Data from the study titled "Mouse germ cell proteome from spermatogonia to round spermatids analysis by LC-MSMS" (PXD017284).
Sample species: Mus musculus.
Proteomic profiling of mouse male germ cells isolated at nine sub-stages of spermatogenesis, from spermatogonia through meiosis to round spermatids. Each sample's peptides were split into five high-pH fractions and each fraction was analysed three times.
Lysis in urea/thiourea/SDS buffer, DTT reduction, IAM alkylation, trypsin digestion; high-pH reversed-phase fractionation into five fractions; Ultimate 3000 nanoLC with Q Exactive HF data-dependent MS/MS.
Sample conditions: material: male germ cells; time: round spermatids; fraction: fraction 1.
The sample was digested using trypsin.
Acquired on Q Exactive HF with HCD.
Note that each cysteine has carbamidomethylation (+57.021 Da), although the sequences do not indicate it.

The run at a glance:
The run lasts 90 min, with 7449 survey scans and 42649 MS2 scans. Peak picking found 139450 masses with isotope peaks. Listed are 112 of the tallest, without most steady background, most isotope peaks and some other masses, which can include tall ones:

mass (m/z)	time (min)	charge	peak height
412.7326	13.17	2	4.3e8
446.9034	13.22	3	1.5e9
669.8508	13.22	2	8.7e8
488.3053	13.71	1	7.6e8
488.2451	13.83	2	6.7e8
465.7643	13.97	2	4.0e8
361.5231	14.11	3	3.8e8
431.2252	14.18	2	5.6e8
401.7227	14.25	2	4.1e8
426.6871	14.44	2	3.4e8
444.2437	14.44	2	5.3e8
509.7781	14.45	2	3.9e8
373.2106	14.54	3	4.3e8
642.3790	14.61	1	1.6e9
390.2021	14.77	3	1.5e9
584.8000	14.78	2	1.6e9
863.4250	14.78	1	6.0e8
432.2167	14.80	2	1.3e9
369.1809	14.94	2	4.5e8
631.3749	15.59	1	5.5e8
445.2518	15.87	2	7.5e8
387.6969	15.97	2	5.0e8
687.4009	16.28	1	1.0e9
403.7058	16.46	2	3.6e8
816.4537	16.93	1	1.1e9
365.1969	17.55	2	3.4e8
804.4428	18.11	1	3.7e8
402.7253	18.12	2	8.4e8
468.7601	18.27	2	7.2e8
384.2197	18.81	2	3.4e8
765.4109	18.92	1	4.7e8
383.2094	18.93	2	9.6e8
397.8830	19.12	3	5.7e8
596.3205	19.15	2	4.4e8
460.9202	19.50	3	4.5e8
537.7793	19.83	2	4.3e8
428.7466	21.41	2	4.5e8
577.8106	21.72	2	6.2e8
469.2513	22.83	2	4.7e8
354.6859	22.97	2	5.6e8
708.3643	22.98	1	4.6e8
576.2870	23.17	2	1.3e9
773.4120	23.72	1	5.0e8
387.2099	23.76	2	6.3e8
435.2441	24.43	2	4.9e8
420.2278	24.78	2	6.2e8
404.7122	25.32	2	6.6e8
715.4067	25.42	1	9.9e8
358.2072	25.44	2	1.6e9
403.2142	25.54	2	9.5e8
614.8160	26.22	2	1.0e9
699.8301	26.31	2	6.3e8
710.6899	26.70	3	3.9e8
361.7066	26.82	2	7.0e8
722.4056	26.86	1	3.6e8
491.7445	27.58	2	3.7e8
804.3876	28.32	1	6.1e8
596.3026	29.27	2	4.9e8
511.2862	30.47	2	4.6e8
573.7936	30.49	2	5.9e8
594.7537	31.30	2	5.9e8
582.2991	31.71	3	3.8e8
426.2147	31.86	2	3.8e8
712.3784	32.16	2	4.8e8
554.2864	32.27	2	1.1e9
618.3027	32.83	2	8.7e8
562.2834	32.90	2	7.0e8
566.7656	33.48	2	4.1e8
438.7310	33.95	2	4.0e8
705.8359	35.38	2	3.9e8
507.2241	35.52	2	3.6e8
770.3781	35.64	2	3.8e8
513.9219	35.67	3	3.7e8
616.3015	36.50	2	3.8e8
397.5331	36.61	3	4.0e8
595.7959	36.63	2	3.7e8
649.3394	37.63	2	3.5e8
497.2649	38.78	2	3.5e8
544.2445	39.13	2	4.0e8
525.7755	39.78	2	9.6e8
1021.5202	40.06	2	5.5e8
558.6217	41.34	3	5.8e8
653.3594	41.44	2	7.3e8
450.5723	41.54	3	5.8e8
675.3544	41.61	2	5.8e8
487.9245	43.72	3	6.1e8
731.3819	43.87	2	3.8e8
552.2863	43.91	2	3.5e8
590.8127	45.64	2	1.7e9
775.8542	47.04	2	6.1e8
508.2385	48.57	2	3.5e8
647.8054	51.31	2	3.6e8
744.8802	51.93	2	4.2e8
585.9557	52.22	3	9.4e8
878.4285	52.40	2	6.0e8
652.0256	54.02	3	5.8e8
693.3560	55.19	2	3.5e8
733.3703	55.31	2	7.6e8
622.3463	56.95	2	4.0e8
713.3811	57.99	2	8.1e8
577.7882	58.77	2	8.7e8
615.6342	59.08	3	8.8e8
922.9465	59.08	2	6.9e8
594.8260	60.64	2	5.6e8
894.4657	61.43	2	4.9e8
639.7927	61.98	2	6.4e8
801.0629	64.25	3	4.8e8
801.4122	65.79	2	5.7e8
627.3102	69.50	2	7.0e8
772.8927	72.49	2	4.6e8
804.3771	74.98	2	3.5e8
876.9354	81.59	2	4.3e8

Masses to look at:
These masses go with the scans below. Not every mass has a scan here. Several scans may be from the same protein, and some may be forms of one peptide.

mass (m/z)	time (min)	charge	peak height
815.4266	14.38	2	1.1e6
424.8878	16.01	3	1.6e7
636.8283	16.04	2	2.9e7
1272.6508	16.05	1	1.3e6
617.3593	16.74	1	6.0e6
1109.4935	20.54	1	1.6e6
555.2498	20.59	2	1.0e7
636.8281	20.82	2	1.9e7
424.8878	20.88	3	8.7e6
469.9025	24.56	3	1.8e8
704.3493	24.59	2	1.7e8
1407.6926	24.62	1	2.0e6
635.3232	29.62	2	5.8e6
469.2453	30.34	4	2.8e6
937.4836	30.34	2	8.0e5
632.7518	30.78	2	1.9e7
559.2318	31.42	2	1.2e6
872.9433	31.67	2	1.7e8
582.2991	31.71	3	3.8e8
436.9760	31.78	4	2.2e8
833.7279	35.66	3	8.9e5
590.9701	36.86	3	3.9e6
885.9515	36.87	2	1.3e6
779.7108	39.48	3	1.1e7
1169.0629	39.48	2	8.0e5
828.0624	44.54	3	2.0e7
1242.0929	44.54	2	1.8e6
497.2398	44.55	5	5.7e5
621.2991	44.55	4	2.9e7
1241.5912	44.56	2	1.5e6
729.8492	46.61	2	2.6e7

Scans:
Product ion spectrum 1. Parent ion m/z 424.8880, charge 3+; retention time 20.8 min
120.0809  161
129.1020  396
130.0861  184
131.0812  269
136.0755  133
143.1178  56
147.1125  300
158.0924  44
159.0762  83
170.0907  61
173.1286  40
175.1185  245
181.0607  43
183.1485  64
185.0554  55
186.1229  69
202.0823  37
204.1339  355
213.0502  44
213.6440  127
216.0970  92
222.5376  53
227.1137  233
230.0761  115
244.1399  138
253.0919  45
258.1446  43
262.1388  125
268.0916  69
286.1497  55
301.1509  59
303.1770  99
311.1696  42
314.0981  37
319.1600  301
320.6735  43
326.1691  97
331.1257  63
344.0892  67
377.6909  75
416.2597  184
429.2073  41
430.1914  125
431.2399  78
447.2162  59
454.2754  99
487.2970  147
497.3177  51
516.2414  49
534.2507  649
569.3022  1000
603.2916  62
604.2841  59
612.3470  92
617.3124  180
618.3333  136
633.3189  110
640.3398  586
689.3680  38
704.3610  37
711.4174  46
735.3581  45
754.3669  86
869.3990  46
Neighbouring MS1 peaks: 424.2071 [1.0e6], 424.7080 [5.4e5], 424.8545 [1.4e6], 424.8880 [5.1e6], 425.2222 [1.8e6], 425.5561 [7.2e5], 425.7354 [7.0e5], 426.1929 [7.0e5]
Peaks accounted for: 147.1125 = y1 +K, 204.1339 = y2 +G, 319.1600 = y3 +D, 447.2162 = y4 +Q, 534.2507 = y5 +S, 633.3189 = y6 +V, 704.3610 = y7 +A, 244.1399 = b2 +SR, 454.2754 = b4 +PL, 569.3022 = b5 +N(deam), 640.3398 = b6 +A, 320.6735 = b6²⁺, 129.1020 = y1-H2O, 130.0861 = y1-NH3, 186.1229 = y2-H2O, 301.1509 = y3-H2O, 429.2073 = y4-H2O, 430.1914 = y4-NH3, 516.2414 = y5-H2O, 227.1137 = b2-NH3, 612.3470 = a6, 216.0970 = int. SQ, 258.1446 = int. AVS, 326.1691 = int. PLN(deam), 331.1257 = int. SQD
Putative peptide: SRPLN(deam)AVSQDGK (firm)
Protein: Y-box-binding protein 3 (Ybx3, Q9JKB3)

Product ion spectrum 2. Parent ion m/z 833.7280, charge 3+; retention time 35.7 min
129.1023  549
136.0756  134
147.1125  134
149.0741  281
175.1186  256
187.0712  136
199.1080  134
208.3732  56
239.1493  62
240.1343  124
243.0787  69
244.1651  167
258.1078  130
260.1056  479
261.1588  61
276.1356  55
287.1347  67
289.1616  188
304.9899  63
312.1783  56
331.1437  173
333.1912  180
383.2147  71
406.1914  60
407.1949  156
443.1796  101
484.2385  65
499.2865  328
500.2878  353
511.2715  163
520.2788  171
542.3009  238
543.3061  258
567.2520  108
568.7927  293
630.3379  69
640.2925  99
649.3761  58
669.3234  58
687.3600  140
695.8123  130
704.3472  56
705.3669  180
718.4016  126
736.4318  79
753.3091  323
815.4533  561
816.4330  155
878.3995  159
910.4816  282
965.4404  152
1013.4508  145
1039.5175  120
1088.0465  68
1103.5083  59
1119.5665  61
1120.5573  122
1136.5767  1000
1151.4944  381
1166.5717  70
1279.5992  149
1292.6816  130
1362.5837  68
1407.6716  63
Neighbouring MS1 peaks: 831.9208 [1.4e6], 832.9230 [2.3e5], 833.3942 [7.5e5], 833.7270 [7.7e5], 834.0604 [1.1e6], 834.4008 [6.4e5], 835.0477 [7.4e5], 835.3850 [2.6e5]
Peaks accounted for: 175.1186 = y1 +R, 312.1783 = y2 +H, 383.2147 = y3 +A, 511.2715 = y4 +Q, 910.4816 = y8, 1039.5175 = y9 +E, 1136.5767 = y10 +P, 568.7927 = y10²⁺, 1292.6816 = y12 +GV, 1407.6716 = y13 +D, 704.3472 = y13²⁺, 260.1056 = b2 +MQ, 331.1437 = b3 +A, 1362.5837 = b13, 1119.5665 = y10-NH3, 243.0787 = b2-NH3, 258.1078 = int. AGE, 287.1347 = int. GTQ
Putative peptide: MQAGEIGEM(ox)KDGVPEGTQLQAHR picked at isotope +1 (firm)
Protein: Y-box-binding protein 3 (Ybx3, Q9JKB3)

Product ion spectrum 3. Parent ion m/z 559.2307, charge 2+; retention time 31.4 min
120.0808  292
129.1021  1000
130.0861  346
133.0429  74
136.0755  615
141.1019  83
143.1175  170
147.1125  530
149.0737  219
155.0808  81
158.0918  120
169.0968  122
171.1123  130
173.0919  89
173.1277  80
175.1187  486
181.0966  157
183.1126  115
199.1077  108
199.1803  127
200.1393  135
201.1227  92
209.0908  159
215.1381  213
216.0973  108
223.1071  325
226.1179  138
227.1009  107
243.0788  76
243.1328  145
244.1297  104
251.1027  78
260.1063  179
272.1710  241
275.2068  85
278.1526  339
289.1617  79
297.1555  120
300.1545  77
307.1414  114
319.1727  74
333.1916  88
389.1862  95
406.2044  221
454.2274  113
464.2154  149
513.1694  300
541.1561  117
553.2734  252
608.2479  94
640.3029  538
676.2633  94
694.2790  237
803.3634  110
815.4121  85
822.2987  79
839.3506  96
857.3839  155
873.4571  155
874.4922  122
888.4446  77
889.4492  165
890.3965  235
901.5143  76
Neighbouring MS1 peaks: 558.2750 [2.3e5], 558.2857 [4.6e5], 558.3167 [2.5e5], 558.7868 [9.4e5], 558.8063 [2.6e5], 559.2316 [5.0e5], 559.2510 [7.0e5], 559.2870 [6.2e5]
Peaks accounted for: 147.1125 = y1 +K, 278.1526 = y2 +M, 464.2154 = y4 +GE, 260.1063 = b2 +MQ, 129.1021 = y1-H2O, 130.0861 = y1-NH3, 389.1862 = y3-H2O, 243.0788 = b2-NH3, 822.2987 = b8-H2O
Putative peptide: MQAGEIGEMK, carrying an aluminium ion in place of three protons (+23.958 Da) at an undetermined site (good)
Protein: Y-box-binding protein 3 (Ybx3, Q9JKB3)

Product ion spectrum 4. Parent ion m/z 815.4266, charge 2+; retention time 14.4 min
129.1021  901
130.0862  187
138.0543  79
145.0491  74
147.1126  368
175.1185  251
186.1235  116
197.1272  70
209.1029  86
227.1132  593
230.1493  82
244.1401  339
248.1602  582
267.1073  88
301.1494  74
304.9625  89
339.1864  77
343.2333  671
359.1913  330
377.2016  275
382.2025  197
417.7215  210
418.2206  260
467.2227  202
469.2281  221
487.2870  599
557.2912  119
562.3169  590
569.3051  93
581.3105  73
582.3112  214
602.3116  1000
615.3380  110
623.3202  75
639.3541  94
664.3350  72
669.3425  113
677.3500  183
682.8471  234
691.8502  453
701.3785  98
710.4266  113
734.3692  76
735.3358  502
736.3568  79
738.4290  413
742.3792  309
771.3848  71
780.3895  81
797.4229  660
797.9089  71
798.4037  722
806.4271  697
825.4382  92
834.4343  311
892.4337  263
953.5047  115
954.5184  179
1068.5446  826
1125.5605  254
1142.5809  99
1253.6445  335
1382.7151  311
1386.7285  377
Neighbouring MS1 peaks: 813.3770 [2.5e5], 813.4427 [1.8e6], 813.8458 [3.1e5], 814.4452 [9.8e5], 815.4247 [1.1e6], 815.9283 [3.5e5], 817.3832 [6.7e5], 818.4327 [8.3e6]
Peaks accounted for: 147.1126 = y1 +K, 248.1602 = y2 +T, 377.2016 = y3 +E, 562.3169 = y5 +GK, 677.3500 = y6 +D, 892.4337 = y8 +SQ, 1386.7285 = y13, 244.1401 = b2 +SR, 639.3541 = b6, 738.4290 = b7 +V, 953.5047 = b9 +SQ, 1068.5446 = b10 +D, 1125.5605 = b11 +G, 1253.6445 = b12 +K, 1382.7151 = b13 +E, 691.8502 = b13²⁺, 742.3792 = b14²⁺ +T, 129.1021 = y1-H2O, 130.0862 = y1-NH3, 230.1493 = y2-H2O, 359.1913 = y3-H2O, 487.2870 = y4-H2O, 227.1132 = b2-NH3, 682.8471 = b13-H2O²⁺, 710.4266 = a7, 806.4271 = prec-H2O²⁺, 186.1235 = int. GK, 301.1494 = int. DGK
Putative peptide: SRPLNAVSQDGKETK (firm)
Protein: Y-box-binding protein 3 (Ybx3, Q9JKB3)

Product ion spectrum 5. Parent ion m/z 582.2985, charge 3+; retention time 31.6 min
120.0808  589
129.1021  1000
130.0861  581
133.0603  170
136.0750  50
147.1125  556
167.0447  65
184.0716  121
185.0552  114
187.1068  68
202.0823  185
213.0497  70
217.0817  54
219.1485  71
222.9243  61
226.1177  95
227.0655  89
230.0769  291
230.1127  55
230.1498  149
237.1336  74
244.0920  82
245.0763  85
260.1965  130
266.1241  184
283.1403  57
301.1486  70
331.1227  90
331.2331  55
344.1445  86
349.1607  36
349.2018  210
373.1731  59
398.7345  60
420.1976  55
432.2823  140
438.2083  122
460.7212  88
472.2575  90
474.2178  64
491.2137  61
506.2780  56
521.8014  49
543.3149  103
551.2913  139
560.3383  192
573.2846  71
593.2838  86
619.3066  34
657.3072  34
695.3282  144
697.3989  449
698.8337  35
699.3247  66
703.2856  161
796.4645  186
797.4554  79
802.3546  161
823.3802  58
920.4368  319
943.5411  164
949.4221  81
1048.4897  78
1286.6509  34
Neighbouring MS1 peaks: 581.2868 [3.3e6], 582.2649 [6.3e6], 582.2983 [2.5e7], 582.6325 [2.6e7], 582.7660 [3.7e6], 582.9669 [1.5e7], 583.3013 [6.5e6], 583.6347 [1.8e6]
Peaks accounted for: 147.1125 = y1 +K, 260.1965 = y2 +I, 331.2331 = y3 +A, 432.2823 = y4 +T, 560.3383 = y5 +Q, 697.3989 = y6 +H, 349.2018 = y6²⁺, 796.4645 = y7 +V, 398.7345 = y7²⁺, 943.5411 = y8 +F, 521.8014 = y9²⁺ +V, 472.2575 = y12³⁺ +KED, 230.0769 = b2 +ND, 331.1227 = b3 +T, 230.1127 = b4²⁺ +K, 703.2856 = b6 +ED, 802.3546 = b7 +V, 949.4221 = b8 +F, 1048.4897 = b9 +V, 593.2838 = b10²⁺ +H, 657.3072 = b11²⁺ +Q, 129.1021 = y1-H2O, 130.0861 = y1-NH3, 543.3149 = y5-NH3, 213.0497 = b2-NH3, 698.8337 = b12-H2O²⁺, 699.3247 = b12-NH3²⁺, 202.0823 = a2, 217.0817 = int. DT, 227.0655 = int. ED-H2O, 230.1498 = int. TK, 237.1336 = int. VH, 245.0763 = int. ED, 266.1241 = int. HQ, 283.1403 = int. QTA-H2O, 301.1486 = int. QTA, 344.1445 = int. EDV, 373.1731 = int. KED, 438.2083 = int. HQTA, 474.2178 = int. DTKE, 491.2137 = int. EDVF, 120.0808 = immonium F
Putative peptide: NDTKEDVFVHQTAIK (firm)
Protein: Y-box-binding protein 3 (Ybx3, Q9JKB3) (or a close relative)
Another precursor seems to contribute: DQPQFQNMR/2 at m/z 582.26, with 244.0920 = b2, 420.1976 = y3, 695.3282 = y5, 823.3802 = y6, 920.4368 = y7

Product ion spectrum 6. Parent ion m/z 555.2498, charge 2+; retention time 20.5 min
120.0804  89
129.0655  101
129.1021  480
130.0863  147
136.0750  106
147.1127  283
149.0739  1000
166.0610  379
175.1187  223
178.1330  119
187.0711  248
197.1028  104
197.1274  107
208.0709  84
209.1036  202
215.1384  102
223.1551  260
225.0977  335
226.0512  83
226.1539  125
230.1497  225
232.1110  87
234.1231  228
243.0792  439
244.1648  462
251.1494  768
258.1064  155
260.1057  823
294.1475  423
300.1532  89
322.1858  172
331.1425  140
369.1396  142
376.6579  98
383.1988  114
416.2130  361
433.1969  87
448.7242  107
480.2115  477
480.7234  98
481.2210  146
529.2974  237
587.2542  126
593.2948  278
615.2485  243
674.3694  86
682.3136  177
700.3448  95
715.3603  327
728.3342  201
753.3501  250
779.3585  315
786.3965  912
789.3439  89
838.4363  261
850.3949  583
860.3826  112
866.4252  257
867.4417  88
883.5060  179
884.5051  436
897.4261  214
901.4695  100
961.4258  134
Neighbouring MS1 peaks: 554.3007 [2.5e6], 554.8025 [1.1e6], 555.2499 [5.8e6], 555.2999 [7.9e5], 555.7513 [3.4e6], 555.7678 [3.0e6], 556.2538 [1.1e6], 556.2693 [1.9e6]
Peaks accounted for: 147.1127 = y1 +K, 294.1475 = y2 +M(ox), 480.2115 = y4 +GE, 593.2948 = y5 +I, 779.3585 = y7 +GE, 850.3949 = y8 +A, 260.1057 = b2 +MQ, 331.1425 = b3 +A, 129.1021 = y1-H2O, 130.0863 = y1-NH3, 230.1497 = y2-CH4SO, 416.2130 = y4-CH4SO, 529.2974 = y5-CH4SO, 715.3603 = y7-CH4SO, 786.3965 = y8-CH4SO, 961.4258 = y9-NH3, 480.7234 = y9-H2O²⁺, 481.2210 = y9-NH3²⁺, 243.0792 = b2-NH3, 232.1110 = a2, 258.1064 = int. AGE, 300.1532 = int. GEI
Putative peptide: MQAGEIGEM(ox)K (firm)
Protein: Y-box-binding protein 3 (Ybx3, Q9JKB3)

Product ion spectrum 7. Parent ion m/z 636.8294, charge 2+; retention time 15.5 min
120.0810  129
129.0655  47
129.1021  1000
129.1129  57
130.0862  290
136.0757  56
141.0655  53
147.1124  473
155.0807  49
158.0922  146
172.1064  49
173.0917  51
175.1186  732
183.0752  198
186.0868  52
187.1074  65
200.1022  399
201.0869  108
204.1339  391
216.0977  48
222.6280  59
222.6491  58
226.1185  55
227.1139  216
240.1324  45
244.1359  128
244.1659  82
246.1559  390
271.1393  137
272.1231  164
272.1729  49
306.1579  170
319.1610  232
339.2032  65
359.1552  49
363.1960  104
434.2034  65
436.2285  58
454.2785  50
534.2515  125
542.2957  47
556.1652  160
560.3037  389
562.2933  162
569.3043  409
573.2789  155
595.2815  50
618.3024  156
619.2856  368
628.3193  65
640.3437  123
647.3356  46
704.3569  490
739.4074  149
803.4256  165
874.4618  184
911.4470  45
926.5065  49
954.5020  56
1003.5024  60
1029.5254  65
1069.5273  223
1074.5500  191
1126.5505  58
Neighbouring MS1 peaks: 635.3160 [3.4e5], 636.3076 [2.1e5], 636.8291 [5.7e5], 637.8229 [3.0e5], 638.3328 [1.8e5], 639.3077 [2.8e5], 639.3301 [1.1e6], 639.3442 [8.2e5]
Same neutral mass as scan 1, in a different charge state, but 5 min earlier. Shared peaks include scan 1's b4, b5, b6, y1, y2, y3, y5 and y7.
Peaks accounted for: 147.1124 = y1 +K, 204.1339 = y2 +G, 319.1610 = y3 +D, 534.2515 = y5 +SQ, 704.3569 = y7 +AV, 1029.5254 = y10 +PLN(deam), 454.2785 = b4, 569.3043 = b5 +N(deam), 640.3437 = b6 +A, 739.4074 = b7 +V, 954.5020 = b9 +SQ, 1069.5273 = b10 +D, 1126.5505 = b11 +G, 129.1021 = y1-H2O, 130.0862 = y1-NH3, 187.1074 = y2-NH3, 227.1139 = b2-NH3, 926.5065 = a9, 628.3193 = prec-NH3²⁺, 129.1129 = immonium R
Putative peptide: SRPLN(deam)AVSQDGK (firm)
Protein: Y-box-binding protein 3 (Ybx3, Q9JKB3)

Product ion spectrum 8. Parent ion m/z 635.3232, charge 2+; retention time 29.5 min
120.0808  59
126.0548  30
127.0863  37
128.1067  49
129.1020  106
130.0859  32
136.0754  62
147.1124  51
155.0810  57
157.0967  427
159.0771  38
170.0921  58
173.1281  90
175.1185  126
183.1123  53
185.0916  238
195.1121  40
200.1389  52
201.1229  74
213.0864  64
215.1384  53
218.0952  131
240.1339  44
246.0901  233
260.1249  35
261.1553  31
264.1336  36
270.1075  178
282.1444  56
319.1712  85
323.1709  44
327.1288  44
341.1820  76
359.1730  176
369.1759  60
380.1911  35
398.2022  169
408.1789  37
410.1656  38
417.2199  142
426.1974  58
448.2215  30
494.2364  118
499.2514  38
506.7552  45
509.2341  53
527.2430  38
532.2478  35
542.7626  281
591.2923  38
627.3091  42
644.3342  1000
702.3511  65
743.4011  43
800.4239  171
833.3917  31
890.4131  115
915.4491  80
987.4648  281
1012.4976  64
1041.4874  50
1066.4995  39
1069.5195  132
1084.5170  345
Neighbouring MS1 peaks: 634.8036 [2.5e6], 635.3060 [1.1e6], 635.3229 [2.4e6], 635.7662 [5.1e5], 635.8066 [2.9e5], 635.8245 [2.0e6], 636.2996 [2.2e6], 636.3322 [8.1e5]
Peaks accounted for: 175.1185 = y1 +R, 319.1712 = y3 +GS, 644.3342 = y6 +PVE, 743.4011 = y7 +V, 800.4239 = y8 +G, 915.4491 = y9 +D, 1012.4976 = y10 +P, 506.7552 = y10²⁺, 1069.5195 = y11 +G, 201.1229 = b2 +VT, 527.2430 = b6, 627.3091 = y6-NH3, 183.1123 = b2-H2O, 240.1339 = b3-H2O, 509.2341 = b6-H2O, 173.1281 = a2, 499.2514 = a6, 270.1075 = int. GPD, 327.1288 = int. GPDG, 369.1759 = int. PDGV
Putative peptide: VTGPDGVPVEGSR (firm)
Protein: Y-box-binding protein 3 (Ybx3, Q9JKB3)

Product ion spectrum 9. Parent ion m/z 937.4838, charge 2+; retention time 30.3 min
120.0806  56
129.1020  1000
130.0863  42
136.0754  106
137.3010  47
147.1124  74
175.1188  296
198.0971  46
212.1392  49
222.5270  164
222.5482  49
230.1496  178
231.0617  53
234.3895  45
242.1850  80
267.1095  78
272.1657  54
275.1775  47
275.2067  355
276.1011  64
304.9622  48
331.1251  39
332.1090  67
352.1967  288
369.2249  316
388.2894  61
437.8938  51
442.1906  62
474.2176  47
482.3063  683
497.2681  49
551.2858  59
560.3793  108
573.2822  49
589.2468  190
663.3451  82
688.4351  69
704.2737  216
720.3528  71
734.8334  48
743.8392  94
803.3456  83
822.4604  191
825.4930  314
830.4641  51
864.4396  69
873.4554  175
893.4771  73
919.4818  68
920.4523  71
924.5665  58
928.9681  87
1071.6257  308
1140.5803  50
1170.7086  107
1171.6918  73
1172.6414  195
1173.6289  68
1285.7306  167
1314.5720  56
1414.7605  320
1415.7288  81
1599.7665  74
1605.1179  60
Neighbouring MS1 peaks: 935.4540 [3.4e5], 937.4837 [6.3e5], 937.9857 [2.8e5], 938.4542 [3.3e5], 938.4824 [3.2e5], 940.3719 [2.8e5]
Peaks accounted for: 147.1124 = y1 +K, 275.2067 = y2 +K, 388.2894 = y3 +I, 560.3793 = y5 +TA, 688.4351 = y6 +Q, 825.4930 = y7 +H, 924.5665 = y8 +V, 1071.6257 = y9 +F, 1170.7086 = y10 +V, 1285.7306 = y11 +D, 1414.7605 = y12 +E, 822.4604 = y14²⁺ +TK, 231.0617 = b2 +N(deam)D, 332.1090 = b3 +T, 589.2468 = b5 +KE, 704.2737 = b6 +D, 803.3456 = b7 +V, 1314.5720 = b11, 743.8392 = b13²⁺ +TA, 1599.7665 = b14 +I, 864.4396 = b15²⁺ +K, 129.1020 = y1-H2O, 130.0863 = y1-NH3, 442.1906 = b4-H2O, 734.8334 = b13-H2O²⁺, 928.9681 = prec-NH3²⁺, 474.2176 = int. DTKE, 120.0806 = immonium F
Putative peptide: N(deam)DTKEDVFVHQTAIKK (firm)
Protein: Y-box-binding protein 3 (Ybx3, Q9JKB3) (or a close relative)

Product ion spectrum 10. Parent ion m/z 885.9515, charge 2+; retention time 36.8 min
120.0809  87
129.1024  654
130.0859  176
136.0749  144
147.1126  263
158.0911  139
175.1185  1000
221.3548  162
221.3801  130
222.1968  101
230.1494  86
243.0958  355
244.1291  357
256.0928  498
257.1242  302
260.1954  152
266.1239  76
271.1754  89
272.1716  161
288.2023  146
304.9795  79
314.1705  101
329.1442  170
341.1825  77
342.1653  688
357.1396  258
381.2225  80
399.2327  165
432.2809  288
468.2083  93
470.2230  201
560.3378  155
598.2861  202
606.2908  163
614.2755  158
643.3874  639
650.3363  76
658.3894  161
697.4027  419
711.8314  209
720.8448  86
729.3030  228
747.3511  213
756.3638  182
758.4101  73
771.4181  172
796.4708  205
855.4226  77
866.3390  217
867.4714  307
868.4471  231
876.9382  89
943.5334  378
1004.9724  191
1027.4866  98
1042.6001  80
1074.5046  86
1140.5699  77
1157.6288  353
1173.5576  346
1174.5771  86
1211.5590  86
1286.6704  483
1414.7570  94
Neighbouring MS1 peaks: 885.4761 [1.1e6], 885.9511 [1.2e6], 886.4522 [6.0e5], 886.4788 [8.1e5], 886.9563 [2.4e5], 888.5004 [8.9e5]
Relative to scan 5, this peptide measures about 26.01 Da heavier. Shared peaks include that scan's y1, y2, y4, y5, y6, y7 and y8. Shifted by that mass, divided by the ion's charge: scan 5's b2 to 256.0928, b3 to 357.1396, b6 to 729.3030, b9 to 1074.5046, b10²⁺ to 606.2908.
Peaks accounted for: 147.1126 = y1 +K, 260.1954 = y2 +I, 432.2809 = y4 +TA, 560.3378 = y5 +Q, 697.4027 = y6 +H, 796.4708 = y7 +V, 943.5334 = y8 +F, 1042.6001 = y9 +V, 1157.6288 = y10 +D, 1286.6704 = y11 +E, 1414.7570 = y12 +K, 758.4101 = y13²⁺ +T, 256.0928 = b2 +(+26)-ND, 357.1396 = b3 +T, 614.2755 = b5 +KE, 729.3030 = b6 +D, 1074.5046 = b9 +VFV, 1211.5590 = b10 +H, 606.2908 = b10²⁺, 720.8448 = b12²⁺ +QT, 756.3638 = b13²⁺ +A, 129.1024 = y1-H2O, 130.0859 = y1-NH3, 468.2083 = b4-NH3, 711.8314 = b12-H2O²⁺, 747.3511 = b13-H2O²⁺, 329.1442 = a3, 876.9382 = prec-H2O²⁺, 230.1494 = int. TK, 266.1239 = int. HQ, 120.0809 = immonium F
Putative peptide: (+26)-NDTKEDVFVHQTAIK (good)
Protein: Y-box-binding protein 3 (Ybx3, Q9JKB3) (or a close relative)

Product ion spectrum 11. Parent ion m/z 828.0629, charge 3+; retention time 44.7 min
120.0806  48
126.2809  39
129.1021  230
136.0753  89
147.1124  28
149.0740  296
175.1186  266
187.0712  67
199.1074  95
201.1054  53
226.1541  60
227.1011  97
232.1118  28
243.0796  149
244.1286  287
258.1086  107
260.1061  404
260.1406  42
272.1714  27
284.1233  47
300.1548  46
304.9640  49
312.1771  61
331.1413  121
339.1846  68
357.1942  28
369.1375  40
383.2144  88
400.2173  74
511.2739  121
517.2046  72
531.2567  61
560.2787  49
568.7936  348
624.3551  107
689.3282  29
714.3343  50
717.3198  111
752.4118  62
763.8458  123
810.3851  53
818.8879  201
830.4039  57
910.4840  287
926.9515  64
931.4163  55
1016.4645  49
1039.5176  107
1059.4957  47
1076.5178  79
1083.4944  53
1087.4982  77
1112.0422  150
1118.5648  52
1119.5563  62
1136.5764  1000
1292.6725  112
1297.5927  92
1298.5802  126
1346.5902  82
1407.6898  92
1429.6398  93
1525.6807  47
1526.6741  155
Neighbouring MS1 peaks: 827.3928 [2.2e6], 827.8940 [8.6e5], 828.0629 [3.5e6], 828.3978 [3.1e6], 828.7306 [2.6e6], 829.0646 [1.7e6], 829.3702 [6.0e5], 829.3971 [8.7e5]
Peaks accounted for: 175.1186 = y1 +R, 312.1771 = y2 +H, 383.2144 = y3 +A, 511.2739 = y4 +Q, 624.3551 = y5 +L, 752.4118 = y6 +Q, 910.4840 = y8 +GT, 1039.5176 = y9 +E, 1136.5764 = y10 +P, 568.7936 = y10²⁺, 1292.6725 = y12 +GV, 1407.6898 = y13 +D, 926.9515 = y17²⁺, 1076.5178 = y20²⁺ +GEI, 1112.0422 = y21²⁺ +A, 260.1061 = b2 +MQ, 331.1413 = b3 +A, 517.2046 = b5 +GE, 1346.5902 = b13, 1118.5648 = y10-H2O, 1119.5563 = y10-NH3, 560.2787 = y10-NH3²⁺, 243.0796 = b2-NH3, 232.1118 = a2, 187.0712 = int. GE, 199.1074 = int. PE-CO, 227.1011 = int. PE, 244.1286 = int. KD, 258.1086 = int. AGE, 260.1406 = int. MK, 284.1233 = int. PEG, 300.1548 = int. GEI, 400.2173 = int. KDGV
Putative peptide: MQAGEIGEMKDGVPEGTQLQAHR (firm)
Protein: Y-box-binding protein 3 (Ybx3, Q9JKB3)

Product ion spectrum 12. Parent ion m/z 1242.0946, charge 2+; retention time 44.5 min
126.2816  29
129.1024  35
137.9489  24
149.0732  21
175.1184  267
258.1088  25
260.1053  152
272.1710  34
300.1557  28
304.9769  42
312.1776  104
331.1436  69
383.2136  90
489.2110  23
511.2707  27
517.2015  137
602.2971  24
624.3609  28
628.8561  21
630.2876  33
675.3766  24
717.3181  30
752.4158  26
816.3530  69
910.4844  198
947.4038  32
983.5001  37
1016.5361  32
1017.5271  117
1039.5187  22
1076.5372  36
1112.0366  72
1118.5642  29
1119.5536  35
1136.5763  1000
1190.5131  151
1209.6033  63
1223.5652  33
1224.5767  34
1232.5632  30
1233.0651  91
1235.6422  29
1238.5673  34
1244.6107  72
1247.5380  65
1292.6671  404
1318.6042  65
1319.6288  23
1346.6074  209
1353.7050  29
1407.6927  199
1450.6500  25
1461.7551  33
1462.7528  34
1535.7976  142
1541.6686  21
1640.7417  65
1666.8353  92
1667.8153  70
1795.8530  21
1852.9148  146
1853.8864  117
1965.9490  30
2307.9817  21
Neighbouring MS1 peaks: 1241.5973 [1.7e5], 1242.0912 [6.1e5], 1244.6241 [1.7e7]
Peaks accounted for: 175.1184 = y1 +R, 312.1776 = y2 +H, 383.2136 = y3 +A, 511.2707 = y4 +Q, 624.3609 = y5 +L, 752.4158 = y6 +Q, 910.4844 = y8 +GT, 1039.5187 = y9 +E, 1136.5763 = y10 +P, 1235.6422 = y11 +V, 1292.6671 = y12 +G, 1407.6927 = y13 +D, 1535.7976 = y14 +K, 1666.8353 = y15 +M, 1795.8530 = y16 +E, 1852.9148 = y17 +G, 1965.9490 = y18 +I, 983.5001 = y18²⁺, 1076.5372 = y20²⁺ +GE, 1112.0366 = y21²⁺ +A, 260.1053 = b2 +MQ, 331.1436 = b3 +A, 517.2015 = b5 +GE, 630.2876 = b6 +I, 816.3530 = b8 +GE, 947.4038 = b9 +M, 1190.5131 = b11 +KD, 1247.5380 = b12 +G, 1346.6074 = b13 +V, 1118.5642 = y10-H2O, 1119.5536 = y10-NH3, 489.2110 = a5, 602.2971 = a6, 1318.6042 = a13, 1233.0651 = prec-NH3²⁺, 258.1088 = int. AGE, 300.1557 = int. GEI
Putative peptide: MQAGEIGEMKDGVPEGTQLQAHR picked at isotope +1 (firm)
Protein: Y-box-binding protein 3 (Ybx3, Q9JKB3)

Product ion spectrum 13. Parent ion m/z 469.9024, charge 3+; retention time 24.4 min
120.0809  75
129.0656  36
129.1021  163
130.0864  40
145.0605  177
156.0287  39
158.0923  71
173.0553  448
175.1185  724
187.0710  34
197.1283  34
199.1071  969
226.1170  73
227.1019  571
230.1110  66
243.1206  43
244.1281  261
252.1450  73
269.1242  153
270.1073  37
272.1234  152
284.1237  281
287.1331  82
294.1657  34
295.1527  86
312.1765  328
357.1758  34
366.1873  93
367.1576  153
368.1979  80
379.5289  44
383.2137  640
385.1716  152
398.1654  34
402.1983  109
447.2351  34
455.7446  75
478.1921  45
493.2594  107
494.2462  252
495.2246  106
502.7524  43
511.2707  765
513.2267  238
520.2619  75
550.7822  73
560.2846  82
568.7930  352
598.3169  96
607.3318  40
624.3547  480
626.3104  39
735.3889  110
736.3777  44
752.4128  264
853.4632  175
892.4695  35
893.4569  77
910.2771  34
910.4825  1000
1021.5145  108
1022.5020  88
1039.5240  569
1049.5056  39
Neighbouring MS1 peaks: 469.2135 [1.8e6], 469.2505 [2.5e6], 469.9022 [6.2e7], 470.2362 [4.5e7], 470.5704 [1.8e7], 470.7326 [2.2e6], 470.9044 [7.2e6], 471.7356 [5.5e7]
Against scan 11, the neutral mass is about 1074.48 Da lighter. The peaks in common include scan 11's y2, y3, y4, y5, y6, y8, y9 and y10²⁺.
Peaks accounted for: 175.1185 = y1 +R, 312.1765 = y2 +H, 383.2137 = y3 +A, 511.2707 = y4 +Q, 624.3547 = y5 +L, 752.4128 = y6 +Q, 853.4632 = y7 +T, 910.4825 = y8 +G, 455.7446 = y8²⁺, 1039.5240 = y9 +E, 520.2619 = y9²⁺, 568.7930 = y10²⁺ +P, 379.5289 = y10³⁺, 173.0553 = b2 +DG, 272.1234 = b3 +V, 158.0923 = y1-NH3, 294.1657 = y2-H2O, 295.1527 = y2-NH3, 366.1873 = y3-NH3, 493.2594 = y4-H2O, 494.2462 = y4-NH3, 607.3318 = y5-NH3, 735.3889 = y6-NH3, 368.1979 = y6-NH3²⁺, 892.4695 = y8-H2O, 893.4569 = y8-NH3, 447.2351 = y8-NH3²⁺, 1021.5145 = y9-H2O, 1022.5020 = y9-NH3, 560.2846 = y10-NH3²⁺, 145.0605 = a2, 244.1281 = a3, 187.0710 = int. EG, 197.1283 = int. VP, 199.1071 = int. PE-CO, 227.1019 = int. PE, 230.1110 = int. TQ, 269.1242 = int. GTQ-H2O, 284.1237 = int. PEG, 287.1331 = int. GTQ, 385.1716 = int. PEGT, 513.2267 = int. PEGTQ, 626.3104 = int. PEGTQL
Putative peptide: DGVPEGTQLQAHR (firm)
Protein: Y-box-binding protein 3 (Ybx3, Q9JKB3)

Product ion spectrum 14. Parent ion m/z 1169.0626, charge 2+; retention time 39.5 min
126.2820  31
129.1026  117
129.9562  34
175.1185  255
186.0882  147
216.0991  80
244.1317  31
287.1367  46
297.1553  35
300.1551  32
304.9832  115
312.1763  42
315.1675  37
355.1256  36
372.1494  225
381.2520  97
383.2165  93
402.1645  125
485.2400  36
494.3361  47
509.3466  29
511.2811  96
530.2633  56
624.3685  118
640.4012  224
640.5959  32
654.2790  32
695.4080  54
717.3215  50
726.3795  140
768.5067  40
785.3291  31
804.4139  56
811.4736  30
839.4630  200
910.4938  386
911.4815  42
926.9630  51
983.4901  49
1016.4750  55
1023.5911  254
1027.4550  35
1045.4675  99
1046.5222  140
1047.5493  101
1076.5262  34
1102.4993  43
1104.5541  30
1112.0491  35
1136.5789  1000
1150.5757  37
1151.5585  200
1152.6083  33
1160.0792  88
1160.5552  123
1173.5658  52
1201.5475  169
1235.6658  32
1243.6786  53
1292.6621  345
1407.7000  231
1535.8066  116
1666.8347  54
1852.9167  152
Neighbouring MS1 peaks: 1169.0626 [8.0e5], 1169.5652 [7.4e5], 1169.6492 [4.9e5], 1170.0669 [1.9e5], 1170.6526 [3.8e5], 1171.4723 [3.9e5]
Compared with scan 13, the neutral mass is about 929.43 Da heavier. Shared peaks include scan 13's y1, y2, y3, y4, y5 and y8. Shifted by that mass: scan 13's b2 to 1102.4993 (b11 here), b3 to 1201.5475 (b12 here).
Peaks accounted for: 175.1185 = y1 +R, 312.1763 = y2 +H, 383.2165 = y3 +A, 511.2811 = y4 +Q, 624.3685 = y5 +L, 910.4938 = y8 +GTQ, 1136.5789 = y10 +PE, 1235.6658 = y11 +V, 1292.6621 = y12 +G, 1407.7000 = y13 +D, 1535.8066 = y14 +K, 1666.8347 = y15 +M, 1852.9167 = y17 +GE, 926.9630 = y17²⁺, 983.4901 = y18²⁺ +I, 1076.5262 = y20²⁺ +GE, 1112.0491 = y21²⁺ +A, 186.0882 = b2 +NA, 372.1494 = b4 +GE, 485.2400 = b5 +I, 1045.4675 = b10, 1102.4993 = b11 +G, 1201.5475 = b12 +V, 355.1256 = b4-NH3, 654.2790 = b7-NH3, 785.3291 = b8-NH3, 1027.4550 = b10-H2O, 1173.5658 = a12, 1160.0792 = prec-H2O²⁺, 1160.5552 = prec-NH3²⁺, 244.1317 = int. KD, 287.1367 = int. GTQ, 300.1551 = int. GEI
Putative peptide: NAGEIGEMKDGVPEGTQLQAHR (firm)
Protein: a variant or close relative of Y-box-binding protein 3 (Ybx3, Q9JKB3)

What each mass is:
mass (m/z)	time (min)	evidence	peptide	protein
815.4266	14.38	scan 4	SRPLNAVSQDGKETK	Ybx3
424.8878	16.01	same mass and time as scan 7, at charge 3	SRPLN(deam)AVSQDGK	Ybx3
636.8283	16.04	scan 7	SRPLN(deam)AVSQDGK	Ybx3
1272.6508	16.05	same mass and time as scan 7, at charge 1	SRPLN(deam)AVSQDGK	Ybx3
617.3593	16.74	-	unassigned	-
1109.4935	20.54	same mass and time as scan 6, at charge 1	MQAGEIGEM(ox)K	Ybx3
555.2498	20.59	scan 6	MQAGEIGEM(ox)K	Ybx3
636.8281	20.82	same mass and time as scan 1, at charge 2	SRPLN(deam)AVSQDGK	Ybx3
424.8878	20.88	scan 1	SRPLN(deam)AVSQDGK	Ybx3
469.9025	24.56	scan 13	DGVPEGTQLQAHR	Ybx3
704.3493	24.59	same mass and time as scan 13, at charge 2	DGVPEGTQLQAHR	Ybx3
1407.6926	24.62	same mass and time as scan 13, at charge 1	DGVPEGTQLQAHR	Ybx3
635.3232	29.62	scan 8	VTGPDGVPVEGSR	Ybx3
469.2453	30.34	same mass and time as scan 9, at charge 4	N(deam)DTKEDVFVHQTAIKK	Ybx3 (or a close relative)
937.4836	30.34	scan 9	N(deam)DTKEDVFVHQTAIKK	Ybx3 (or a close relative)
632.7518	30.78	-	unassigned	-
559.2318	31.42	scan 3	MQAGEIGEMK with an aluminium ion in place of three protons (+23.958 Da) (unlocalised)	Ybx3
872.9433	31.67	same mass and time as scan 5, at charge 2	NDTKEDVFVHQTAIK	Ybx3 (or a close relative)
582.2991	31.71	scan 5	NDTKEDVFVHQTAIK	Ybx3 (or a close relative)
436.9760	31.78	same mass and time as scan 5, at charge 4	NDTKEDVFVHQTAIK	Ybx3 (or a close relative)
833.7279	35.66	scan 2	MQAGEIGEM(ox)KDGVPEGTQLQAHR picked at isotope +1	Ybx3
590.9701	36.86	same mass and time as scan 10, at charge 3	(+26)-NDTKEDVFVHQTAIK	Ybx3 (or a close relative)
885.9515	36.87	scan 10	(+26)-NDTKEDVFVHQTAIK	Ybx3 (or a close relative)
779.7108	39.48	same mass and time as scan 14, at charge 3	NAGEIGEMKDGVPEGTQLQAHR	a variant or close relative of Ybx3
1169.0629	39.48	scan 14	NAGEIGEMKDGVPEGTQLQAHR	a variant or close relative of Ybx3
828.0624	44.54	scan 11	MQAGEIGEMKDGVPEGTQLQAHR	Ybx3
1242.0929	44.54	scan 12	MQAGEIGEMKDGVPEGTQLQAHR picked at isotope +1	Ybx3
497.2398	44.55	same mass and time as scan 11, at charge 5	MQAGEIGEMKDGVPEGTQLQAHR	Ybx3
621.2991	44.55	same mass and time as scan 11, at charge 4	MQAGEIGEMKDGVPEGTQLQAHR	Ybx3
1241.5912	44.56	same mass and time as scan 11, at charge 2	MQAGEIGEMKDGVPEGTQLQAHR	Ybx3
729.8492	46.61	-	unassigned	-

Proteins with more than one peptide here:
- Scans 1, 2, 3, 4, 5, 6, 7, 8, 9, 10, 11, 12, 13 and 14: 9 peptides of Y-box-binding protein 3 (Ybx3, Q9JKB3) or of its close relatives.